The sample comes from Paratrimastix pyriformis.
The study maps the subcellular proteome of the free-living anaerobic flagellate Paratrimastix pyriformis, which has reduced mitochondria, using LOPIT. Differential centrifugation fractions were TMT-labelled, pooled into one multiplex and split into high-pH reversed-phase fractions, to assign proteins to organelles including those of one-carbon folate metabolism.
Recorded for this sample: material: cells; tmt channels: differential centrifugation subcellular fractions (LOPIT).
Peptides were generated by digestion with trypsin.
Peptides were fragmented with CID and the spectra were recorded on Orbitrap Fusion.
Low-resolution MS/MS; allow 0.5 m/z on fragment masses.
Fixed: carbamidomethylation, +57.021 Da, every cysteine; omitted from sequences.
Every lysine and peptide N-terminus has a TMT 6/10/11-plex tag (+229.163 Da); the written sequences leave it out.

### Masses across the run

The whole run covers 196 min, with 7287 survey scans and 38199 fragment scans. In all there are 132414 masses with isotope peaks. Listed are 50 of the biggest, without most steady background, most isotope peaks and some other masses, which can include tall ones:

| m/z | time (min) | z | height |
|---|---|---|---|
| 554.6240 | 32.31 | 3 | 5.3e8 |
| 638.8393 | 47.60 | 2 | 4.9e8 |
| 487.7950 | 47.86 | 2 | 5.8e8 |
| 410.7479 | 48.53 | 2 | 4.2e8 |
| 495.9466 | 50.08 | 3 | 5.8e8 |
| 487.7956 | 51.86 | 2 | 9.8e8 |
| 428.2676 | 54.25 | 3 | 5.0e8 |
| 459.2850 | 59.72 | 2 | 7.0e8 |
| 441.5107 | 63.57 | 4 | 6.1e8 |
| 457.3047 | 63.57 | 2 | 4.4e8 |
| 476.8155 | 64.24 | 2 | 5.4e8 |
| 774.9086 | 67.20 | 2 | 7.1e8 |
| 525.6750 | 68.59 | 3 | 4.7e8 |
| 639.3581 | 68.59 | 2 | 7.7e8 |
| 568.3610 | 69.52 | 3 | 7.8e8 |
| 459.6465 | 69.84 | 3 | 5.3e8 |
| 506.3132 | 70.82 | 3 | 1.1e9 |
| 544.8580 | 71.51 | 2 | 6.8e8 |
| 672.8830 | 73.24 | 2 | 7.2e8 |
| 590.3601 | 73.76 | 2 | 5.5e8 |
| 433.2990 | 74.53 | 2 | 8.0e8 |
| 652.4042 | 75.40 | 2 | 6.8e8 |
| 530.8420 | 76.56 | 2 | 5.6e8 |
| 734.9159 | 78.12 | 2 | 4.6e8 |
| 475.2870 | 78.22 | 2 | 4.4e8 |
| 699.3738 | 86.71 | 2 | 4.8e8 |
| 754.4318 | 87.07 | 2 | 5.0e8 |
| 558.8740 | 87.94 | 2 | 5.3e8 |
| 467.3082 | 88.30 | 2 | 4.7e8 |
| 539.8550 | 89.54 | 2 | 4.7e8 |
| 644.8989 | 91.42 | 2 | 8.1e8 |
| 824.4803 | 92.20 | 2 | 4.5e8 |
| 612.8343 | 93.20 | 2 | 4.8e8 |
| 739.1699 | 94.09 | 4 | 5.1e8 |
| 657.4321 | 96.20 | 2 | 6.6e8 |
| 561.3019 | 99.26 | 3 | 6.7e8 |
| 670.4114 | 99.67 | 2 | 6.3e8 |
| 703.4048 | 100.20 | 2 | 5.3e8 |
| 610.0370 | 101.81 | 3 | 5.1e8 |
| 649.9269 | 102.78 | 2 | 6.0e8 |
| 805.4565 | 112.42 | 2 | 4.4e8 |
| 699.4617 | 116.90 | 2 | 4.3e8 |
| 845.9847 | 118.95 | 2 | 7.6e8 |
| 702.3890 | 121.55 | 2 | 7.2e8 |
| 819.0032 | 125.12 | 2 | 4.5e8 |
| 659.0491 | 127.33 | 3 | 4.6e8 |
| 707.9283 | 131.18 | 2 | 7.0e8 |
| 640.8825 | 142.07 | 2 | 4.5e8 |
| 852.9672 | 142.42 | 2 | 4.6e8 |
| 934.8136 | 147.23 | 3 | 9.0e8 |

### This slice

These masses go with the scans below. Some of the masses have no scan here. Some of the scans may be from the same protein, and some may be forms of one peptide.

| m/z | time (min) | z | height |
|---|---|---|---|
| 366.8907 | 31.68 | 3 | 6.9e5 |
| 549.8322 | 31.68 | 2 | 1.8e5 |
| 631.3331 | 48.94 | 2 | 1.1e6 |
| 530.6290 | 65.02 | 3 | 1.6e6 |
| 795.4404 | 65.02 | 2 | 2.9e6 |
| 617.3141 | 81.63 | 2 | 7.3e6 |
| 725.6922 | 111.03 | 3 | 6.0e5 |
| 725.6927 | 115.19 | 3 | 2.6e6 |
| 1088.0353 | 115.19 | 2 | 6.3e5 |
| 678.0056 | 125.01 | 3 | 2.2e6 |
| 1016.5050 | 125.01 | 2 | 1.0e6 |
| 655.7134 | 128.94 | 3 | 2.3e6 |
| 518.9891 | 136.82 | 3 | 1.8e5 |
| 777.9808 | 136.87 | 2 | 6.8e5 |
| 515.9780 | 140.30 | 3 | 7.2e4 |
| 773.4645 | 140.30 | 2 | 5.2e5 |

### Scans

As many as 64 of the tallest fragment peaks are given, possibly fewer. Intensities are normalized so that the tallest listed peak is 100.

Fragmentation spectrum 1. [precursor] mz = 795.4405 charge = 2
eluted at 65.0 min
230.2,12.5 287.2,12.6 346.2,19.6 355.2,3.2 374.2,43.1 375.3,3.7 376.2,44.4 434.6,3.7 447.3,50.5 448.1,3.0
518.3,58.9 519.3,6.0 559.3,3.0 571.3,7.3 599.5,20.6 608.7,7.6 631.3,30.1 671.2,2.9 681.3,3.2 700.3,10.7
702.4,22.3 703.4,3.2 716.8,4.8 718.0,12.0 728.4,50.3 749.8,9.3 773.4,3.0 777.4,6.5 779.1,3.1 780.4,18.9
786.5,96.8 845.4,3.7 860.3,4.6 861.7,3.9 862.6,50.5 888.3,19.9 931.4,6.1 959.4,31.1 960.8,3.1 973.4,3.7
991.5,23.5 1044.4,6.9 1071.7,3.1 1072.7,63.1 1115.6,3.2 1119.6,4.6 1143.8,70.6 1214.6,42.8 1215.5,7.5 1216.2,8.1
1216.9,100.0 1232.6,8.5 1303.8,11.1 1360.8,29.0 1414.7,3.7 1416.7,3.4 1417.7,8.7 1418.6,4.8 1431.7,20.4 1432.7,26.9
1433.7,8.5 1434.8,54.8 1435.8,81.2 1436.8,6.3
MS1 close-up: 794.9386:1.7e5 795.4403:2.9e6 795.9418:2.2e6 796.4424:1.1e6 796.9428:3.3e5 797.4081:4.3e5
Explained peaks: 376.2 y1, 447.3 y2, 518.3 y3, 631.3 y4, 702.4 y5, 862.6 y6, 991.5 y7, 1119.6 y8, 1216.9 y9, 608.7 y9++, 1303.8 y10, 287.2 b1, 374.2 b2, 599.5 b4, 728.4 b5, 888.3 b6, 959.4 b7, 1072.7 b8, 1214.6 b10, 973.4 y7-H2O, 346.2 a2, 571.3 a4, 700.3 a5, 931.4 a7, 1044.4 a8, 1115.6 a9, 786.5 parent-H2O++, 375.3 b2 13C, 448.1 y2 13C, 519.3 y3 13C, 703.4 y5 13C, 1215.5 b10 13C
Best match: GSPQECALAAK, probability 99%
Source protein: RING-type domain-containing protein (PAPYR_2627, A0ABQ8UUW8)

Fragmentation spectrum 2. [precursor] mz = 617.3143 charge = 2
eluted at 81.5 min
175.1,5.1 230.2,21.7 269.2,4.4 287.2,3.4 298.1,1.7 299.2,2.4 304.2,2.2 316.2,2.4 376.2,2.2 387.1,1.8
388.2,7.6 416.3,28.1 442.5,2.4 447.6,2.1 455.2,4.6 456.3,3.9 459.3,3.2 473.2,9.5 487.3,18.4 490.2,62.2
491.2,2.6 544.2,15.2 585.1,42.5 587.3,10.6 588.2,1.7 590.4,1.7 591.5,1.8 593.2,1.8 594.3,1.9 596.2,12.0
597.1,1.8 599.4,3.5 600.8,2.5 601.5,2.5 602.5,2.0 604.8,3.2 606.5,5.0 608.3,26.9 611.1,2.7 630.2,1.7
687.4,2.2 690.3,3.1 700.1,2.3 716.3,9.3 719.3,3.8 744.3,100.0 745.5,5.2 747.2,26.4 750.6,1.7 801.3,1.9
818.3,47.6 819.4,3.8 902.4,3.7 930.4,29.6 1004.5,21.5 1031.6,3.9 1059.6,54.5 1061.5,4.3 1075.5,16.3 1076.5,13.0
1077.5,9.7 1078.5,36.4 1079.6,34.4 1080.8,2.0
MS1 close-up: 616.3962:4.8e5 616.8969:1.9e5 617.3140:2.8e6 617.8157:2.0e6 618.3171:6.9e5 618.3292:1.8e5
Explained peaks: 175.1 y1, 304.2 y2, 490.2 y3, 690.3 y5, 747.2 y6, 818.3 y7, 416.3 b1, 487.3 b2, 544.2 b3, 744.3 b5, 930.4 b6, 1059.6 b7, 473.2 y3-NH3, 388.2 a1, 459.3 a2, 587.3 a4, 716.3 a5, 902.4 a6, 1031.6 a7, 608.3 parent-H2O++, 491.2 y3 13C, 745.5 b5 13C, 819.4 y7 13C
Best match: WAGAEWER, probability 99%
Source protein: RING-type domain-containing protein (PAPYR_2627, A0ABQ8UUW8)

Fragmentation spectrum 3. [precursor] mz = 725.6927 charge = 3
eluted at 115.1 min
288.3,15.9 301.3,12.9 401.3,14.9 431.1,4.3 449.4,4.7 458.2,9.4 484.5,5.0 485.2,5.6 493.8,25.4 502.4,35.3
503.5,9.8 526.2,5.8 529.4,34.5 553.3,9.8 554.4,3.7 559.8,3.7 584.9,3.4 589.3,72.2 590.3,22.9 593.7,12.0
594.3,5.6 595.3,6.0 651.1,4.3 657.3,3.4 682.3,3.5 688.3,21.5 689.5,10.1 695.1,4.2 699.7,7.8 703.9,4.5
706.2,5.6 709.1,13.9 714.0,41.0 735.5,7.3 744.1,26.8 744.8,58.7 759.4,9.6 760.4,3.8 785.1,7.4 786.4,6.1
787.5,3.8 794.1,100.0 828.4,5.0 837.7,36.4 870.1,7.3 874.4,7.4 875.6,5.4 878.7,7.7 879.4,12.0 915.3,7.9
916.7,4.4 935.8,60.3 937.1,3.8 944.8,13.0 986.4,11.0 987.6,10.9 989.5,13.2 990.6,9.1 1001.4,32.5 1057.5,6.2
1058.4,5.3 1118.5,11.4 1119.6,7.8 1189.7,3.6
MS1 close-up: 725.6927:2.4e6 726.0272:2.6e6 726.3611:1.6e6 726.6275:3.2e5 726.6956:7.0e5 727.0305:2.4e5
Explained peaks: 288.3 y2, 401.3 y3, 502.4 y4, 589.3 y5, 688.3 y6, 759.4 y7, 874.4 y8, 989.5 y9, 1118.5 y10, 559.8 y10++, 1189.7 y11, 595.3 y11++, 301.3 b1, 485.2 b3, 657.3 b5, 915.3 b7, 458.2 b7++, 986.4 b8, 493.8 b8++, 1057.5 b9, 529.4 b9++, 593.7 b10++, 709.1 b12++, 794.1 b14++, 837.7 b15++, 944.8 b17++, 1001.4 b18++, 584.9 b10-H2O++, 828.4 b15-H2O++, 503.5 y4 13C, 590.3 y5 13C, 689.5 y6 13C, 760.4 y7 13C, 990.6 y9 13C, 1058.4 b9 13C, 1119.6 y10 13C
Best match: APSN[Deamidated]GEEAAEDDAVSTLLR, probability 95%
Source protein: RING-type domain-containing protein (PAPYR_2627, A0ABQ8UUW8)

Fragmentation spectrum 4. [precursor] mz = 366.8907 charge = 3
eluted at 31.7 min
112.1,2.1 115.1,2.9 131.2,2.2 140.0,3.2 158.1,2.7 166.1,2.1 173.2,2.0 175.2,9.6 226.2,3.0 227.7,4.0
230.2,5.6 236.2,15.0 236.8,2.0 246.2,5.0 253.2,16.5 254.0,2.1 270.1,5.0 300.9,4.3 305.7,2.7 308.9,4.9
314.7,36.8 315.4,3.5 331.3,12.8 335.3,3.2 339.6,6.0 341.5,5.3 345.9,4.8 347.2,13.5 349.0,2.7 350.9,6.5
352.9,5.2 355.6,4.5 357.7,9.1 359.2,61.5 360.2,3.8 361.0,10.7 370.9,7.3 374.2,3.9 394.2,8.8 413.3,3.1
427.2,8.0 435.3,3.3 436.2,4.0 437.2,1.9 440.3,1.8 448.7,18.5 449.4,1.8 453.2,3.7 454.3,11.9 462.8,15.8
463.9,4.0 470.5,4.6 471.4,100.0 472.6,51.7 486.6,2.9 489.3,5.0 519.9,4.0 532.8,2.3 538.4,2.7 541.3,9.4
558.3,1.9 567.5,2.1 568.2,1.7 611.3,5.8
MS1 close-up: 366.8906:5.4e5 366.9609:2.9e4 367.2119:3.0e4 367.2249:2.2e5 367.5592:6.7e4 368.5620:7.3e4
Explained peaks: 175.2 y1, 246.2 y2, 374.2 y3, 471.4 y4, 236.2 y4++, 359.2 b1, 462.8 b6++, 331.3 a1, 361.0 parent-H2O+++, 360.2 b1 13C
Best match: ELRPQAR, probability 99%
Source protein: RING-type domain-containing protein (PAPYR_2627, A0ABQ8UUW8)

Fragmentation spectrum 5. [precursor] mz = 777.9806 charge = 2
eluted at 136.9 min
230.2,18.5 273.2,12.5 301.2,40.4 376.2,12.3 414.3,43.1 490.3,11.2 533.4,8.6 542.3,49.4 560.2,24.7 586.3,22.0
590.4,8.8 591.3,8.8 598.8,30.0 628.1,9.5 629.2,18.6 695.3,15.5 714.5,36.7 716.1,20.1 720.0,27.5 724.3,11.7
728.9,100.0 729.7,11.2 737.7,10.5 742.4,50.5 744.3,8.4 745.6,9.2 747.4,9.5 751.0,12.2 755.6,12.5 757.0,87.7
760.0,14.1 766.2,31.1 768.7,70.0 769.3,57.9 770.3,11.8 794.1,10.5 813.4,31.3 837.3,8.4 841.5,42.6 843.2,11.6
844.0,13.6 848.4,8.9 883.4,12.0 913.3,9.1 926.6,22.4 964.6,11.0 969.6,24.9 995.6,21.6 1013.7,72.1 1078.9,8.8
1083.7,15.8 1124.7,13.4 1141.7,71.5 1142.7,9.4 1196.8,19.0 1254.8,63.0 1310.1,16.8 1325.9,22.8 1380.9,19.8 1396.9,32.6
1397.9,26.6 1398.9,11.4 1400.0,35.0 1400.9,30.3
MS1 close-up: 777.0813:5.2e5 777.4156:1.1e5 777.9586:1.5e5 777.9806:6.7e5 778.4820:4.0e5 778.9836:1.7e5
Explained peaks: 586.3 y5, 714.5 y6, 813.4 y7, 926.6 y8, 1013.7 y9, 1141.7 y10, 1254.8 y11, 628.1 y11++, 301.2 b1, 414.3 b2, 542.3 b3, 742.4 b5, 841.5 b6, 969.6 b7, 1083.7 b8, 1196.8 b9, 1380.9 b11, 273.2 a1, 768.7 parent-H2O++, 1142.7 y10 13C
Best match: AIQSLVQNLIAR, probability 99%
Source protein: C2H2-type domain-containing protein (PAPYR_5096, A0ABQ8UIJ4)

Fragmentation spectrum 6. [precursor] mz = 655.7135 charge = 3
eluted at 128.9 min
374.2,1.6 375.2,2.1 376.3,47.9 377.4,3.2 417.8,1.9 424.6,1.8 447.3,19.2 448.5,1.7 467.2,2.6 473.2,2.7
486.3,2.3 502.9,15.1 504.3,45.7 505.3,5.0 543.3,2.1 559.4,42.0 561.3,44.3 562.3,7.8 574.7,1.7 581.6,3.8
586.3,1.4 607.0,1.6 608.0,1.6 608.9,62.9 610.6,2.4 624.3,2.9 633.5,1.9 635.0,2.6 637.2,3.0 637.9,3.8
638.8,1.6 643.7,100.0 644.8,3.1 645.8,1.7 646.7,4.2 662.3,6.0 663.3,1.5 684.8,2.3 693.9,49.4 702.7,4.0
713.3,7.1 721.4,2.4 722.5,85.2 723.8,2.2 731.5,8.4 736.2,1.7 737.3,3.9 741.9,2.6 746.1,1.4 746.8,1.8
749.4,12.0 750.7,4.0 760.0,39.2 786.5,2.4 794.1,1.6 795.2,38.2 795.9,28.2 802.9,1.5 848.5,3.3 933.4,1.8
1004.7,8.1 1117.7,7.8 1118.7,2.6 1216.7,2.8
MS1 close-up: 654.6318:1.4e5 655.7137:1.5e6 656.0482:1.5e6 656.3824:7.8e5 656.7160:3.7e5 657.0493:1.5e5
Explained peaks: 376.3 y1, 447.3 y2, 504.3 y3, 561.3 y4, 662.3 y5, 749.4 y6, 375.2 y6++, 848.5 y7, 624.3 b3, 737.3 b4, 1004.7 b7, 502.9 b7++, 1117.7 b8, 559.4 b8++, 1216.7 b9, 608.9 b9++, 760.0 b13++, 795.2 b14++, 486.3 y3-H2O, 543.3 y4-H2O, 643.7 b10-H2O++, 693.9 b11-H2O++, 722.5 b12-H2O++, 786.5 b14-H2O++, 731.5 b12++ or y6-H2O, 377.4 y1 13C, 448.5 y2 13C, 505.3 y3 13C, 562.3 y4 13C, 663.3 y5 13C, 1118.7 b8 13C
Best match: SFCLPVAIVSTGGAK, probability 99%
Source protein: RING-type domain-containing protein (PAPYR_2627, A0ABQ8UUW8)

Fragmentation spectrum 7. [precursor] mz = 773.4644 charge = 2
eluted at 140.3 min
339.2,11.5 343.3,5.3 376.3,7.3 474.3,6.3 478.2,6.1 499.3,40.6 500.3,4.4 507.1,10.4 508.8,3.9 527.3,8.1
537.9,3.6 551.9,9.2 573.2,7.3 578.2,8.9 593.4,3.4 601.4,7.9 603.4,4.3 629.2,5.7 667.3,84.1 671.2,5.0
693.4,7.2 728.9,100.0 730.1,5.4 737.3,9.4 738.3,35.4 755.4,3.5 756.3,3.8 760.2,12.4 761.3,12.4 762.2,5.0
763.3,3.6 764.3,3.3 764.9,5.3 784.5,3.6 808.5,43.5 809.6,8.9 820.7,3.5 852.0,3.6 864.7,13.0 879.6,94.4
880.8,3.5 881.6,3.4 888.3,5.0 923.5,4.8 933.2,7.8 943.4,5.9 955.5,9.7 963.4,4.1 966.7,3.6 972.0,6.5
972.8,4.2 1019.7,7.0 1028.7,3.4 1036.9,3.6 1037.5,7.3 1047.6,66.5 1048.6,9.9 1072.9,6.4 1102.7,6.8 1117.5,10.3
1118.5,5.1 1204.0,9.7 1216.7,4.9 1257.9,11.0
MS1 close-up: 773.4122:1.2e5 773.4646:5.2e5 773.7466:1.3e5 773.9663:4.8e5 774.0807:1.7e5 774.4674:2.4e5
Explained peaks: 499.3 y5, 667.3 y7, 738.3 y8, 343.3 b1, 527.3 b3, 737.3 b5, 808.5 b6, 879.6 b7, 1047.6 b9, 1257.9 b11, 500.3 y5 13C, 809.6 b6 13C, 1048.6 b9 13C
Best match: LPSPLAAPAPLQAA, probability 99%
Source protein: RING-type domain-containing protein (PAPYR_2627, A0ABQ8UUW8)

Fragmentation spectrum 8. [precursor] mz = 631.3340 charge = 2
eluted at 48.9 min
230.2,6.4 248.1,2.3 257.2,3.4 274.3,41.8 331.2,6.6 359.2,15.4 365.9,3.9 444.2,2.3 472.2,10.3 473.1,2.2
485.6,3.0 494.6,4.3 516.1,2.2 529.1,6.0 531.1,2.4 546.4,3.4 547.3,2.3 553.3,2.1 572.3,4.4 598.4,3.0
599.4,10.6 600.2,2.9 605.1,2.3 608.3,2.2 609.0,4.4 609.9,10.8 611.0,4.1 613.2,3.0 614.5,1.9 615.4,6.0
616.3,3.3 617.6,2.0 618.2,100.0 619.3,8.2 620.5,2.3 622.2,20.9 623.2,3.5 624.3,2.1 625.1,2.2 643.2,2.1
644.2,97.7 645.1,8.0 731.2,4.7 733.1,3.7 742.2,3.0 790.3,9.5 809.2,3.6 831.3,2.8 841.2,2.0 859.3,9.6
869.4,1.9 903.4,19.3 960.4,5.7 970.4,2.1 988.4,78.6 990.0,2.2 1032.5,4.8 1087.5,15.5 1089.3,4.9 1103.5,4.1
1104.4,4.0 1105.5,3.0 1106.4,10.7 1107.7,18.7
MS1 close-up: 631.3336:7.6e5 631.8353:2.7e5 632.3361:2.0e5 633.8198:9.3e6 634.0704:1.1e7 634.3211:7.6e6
Explained peaks: 274.3 y2, 531.1 y4, 618.2 y5, 790.3 y7, 903.4 y8, 359.2 b1, 472.2 b2, 529.1 b3, 644.2 b4, 731.2 b5, 859.3 b6, 988.4 b7, 1087.5 b8, 970.4 b7-H2O, 331.2 a1, 444.2 a2, 960.4 a7, 622.2 parent-H2O++, 473.1 b2 13C, 619.3 y5 13C, 645.1 b4 13C
Best match: ELGDSQEVR, probability 99%
Source protein: RING-type domain-containing protein (PAPYR_2627, A0ABQ8UUW8)

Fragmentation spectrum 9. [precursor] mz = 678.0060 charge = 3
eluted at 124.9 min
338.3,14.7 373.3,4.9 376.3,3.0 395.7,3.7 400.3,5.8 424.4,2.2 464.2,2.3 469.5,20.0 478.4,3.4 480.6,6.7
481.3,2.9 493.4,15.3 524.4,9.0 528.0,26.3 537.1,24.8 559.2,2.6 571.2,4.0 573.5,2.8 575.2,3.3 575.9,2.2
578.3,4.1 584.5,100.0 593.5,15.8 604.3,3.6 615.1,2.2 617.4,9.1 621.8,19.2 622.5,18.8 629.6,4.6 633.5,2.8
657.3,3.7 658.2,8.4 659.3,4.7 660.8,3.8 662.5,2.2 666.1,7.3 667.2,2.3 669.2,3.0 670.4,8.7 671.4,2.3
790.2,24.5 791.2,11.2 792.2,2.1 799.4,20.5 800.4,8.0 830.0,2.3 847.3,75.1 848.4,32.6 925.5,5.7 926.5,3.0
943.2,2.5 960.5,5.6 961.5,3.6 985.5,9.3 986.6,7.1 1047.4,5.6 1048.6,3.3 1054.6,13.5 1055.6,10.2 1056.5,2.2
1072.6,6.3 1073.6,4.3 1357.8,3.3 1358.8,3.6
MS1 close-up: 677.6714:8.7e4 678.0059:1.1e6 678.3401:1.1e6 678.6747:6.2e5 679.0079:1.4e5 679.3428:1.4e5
Explained peaks: 464.2 y3, 578.3 y4, 338.3 y5++, 790.2 y6, 395.7 y6++, 847.3 y7, 480.6 y8++, 1047.4 y9, 524.4 y9++, 617.4 y10++, 670.4 b4, 799.4 b5, 985.5 b6, 493.4 b6++, 1072.6 b7, 537.1 b7++, 593.5 b8++, 621.8 b9++, 1357.8 b10, 657.3 y5-H2O, 658.2 y5-NH3, 1054.6 b7-H2O, 528.0 b7-H2O++, 584.5 b8-H2O++, 659.3 y5-NH3 13C, 671.4 b4 13C, 791.2 y6 13C, 800.4 b5 13C, 848.4 y7 13C, 986.6 b6 13C, 1048.6 y9 13C, 1055.6 b7-H2O 13C, 1073.6 b7 13C
Best match: LVEVEWSLGDPNCER, probability 99%
Source protein: RING-type domain-containing protein (PAPYR_2627, A0ABQ8UUW8)

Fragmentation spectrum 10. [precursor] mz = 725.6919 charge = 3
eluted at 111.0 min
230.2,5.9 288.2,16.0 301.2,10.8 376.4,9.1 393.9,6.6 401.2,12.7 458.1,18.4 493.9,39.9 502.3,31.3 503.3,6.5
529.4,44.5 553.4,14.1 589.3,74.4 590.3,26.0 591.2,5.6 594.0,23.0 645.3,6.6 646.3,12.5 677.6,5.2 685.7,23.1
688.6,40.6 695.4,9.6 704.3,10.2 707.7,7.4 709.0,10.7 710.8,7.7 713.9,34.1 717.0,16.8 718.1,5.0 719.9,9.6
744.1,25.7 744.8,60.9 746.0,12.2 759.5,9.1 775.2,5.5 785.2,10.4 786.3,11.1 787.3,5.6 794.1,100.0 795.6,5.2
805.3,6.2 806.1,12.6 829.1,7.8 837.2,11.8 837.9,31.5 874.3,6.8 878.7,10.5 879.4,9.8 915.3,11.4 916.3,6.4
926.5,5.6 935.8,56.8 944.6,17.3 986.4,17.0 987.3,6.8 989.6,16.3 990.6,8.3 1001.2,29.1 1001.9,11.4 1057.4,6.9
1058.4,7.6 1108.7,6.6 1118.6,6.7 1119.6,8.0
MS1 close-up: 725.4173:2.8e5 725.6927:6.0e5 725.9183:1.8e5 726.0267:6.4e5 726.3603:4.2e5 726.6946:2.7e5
The same precursor as scan 3, but 4 min earlier. The peaks in common include that scan's y3, y4, y5, y6, y7, y8, y9 and y10.
Explained peaks: 288.2 y2, 401.2 y3, 502.3 y4, 589.3 y5, 688.6 y6, 759.5 y7, 874.3 y8, 989.6 y9, 1118.6 y10, 695.4 y13++, 301.2 b1, 786.3 b6, 915.3 b7, 986.4 b8, 493.9 b8++, 1057.4 b9, 529.4 b9++, 594.0 b10++, 709.0 b12++, 744.8 b13++, 794.1 b14++, 944.6 b17++, 1001.2 b18++, 935.8 b17-H2O++, 837.2 b15++ or y16-H2O++, 719.9 parent-H2O+++, 503.3 y4 13C, 590.3 y5 13C, 787.3 b6 13C, 916.3 b7 13C, 987.3 b8 13C, 990.6 y9 13C
Best match: APSN[Deamidated]GEEAAEDDAVSTLLR, probability 90%
Source protein: RING-type domain-containing protein (PAPYR_2627, A0ABQ8UUW8)

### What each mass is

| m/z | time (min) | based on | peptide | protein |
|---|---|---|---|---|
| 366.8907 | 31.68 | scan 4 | ELRPQAR | RING-type domain-containing protein (A0ABQ8UUW8) |
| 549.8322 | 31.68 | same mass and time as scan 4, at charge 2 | ELRPQAR | RING-type domain-containing protein (A0ABQ8UUW8) |
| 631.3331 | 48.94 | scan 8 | ELGDSQEVR | RING-type domain-containing protein (A0ABQ8UUW8) |
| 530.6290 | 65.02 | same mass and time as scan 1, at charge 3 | GSPQECALAAK | RING-type domain-containing protein (A0ABQ8UUW8) |
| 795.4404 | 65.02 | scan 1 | GSPQECALAAK | RING-type domain-containing protein (A0ABQ8UUW8) |
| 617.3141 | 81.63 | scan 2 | WAGAEWER | RING-type domain-containing protein (A0ABQ8UUW8) |
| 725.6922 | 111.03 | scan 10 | APSN[Deamidated]GEEAAEDDAVSTLLR | RING-type domain-containing protein (A0ABQ8UUW8) |
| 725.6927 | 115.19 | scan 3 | APSN[Deamidated]GEEAAEDDAVSTLLR | RING-type domain-containing protein (A0ABQ8UUW8) |
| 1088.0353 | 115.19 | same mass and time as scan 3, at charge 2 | APSN[Deamidated]GEEAAEDDAVSTLLR | RING-type domain-containing protein (A0ABQ8UUW8) |
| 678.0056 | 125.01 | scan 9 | LVEVEWSLGDPNCER | RING-type domain-containing protein (A0ABQ8UUW8) |
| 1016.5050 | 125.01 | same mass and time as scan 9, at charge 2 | LVEVEWSLGDPNCER | RING-type domain-containing protein (A0ABQ8UUW8) |
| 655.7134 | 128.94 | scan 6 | SFCLPVAIVSTGGAK | RING-type domain-containing protein (A0ABQ8UUW8) |
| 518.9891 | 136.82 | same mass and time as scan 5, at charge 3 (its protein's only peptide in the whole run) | AIQSLVQNLIAR | C2H2-type domain-containing protein (A0ABQ8UIJ4) (rests on one peptide) |
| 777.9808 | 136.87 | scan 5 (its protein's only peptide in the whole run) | AIQSLVQNLIAR | C2H2-type domain-containing protein (A0ABQ8UIJ4) (rests on one peptide) |
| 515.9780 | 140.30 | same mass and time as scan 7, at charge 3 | LPSPLAAPAPLQAA | RING-type domain-containing protein (A0ABQ8UUW8) |
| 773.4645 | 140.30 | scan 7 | LPSPLAAPAPLQAA | RING-type domain-containing protein (A0ABQ8UUW8) |

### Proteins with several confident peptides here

- Scans 1, 2, 3, 4, 6, 7, 8, 9 and 10: 8 peptides of RING-type domain-containing protein (PAPYR_2627, A0ABQ8UUW8). These scans cover residues 1072-1090, 1136-1150, 1259-1269, 1292-1298, 1413-1421, 1623-1630, 1750-1764 and 1797-1810 of its 2011 residues.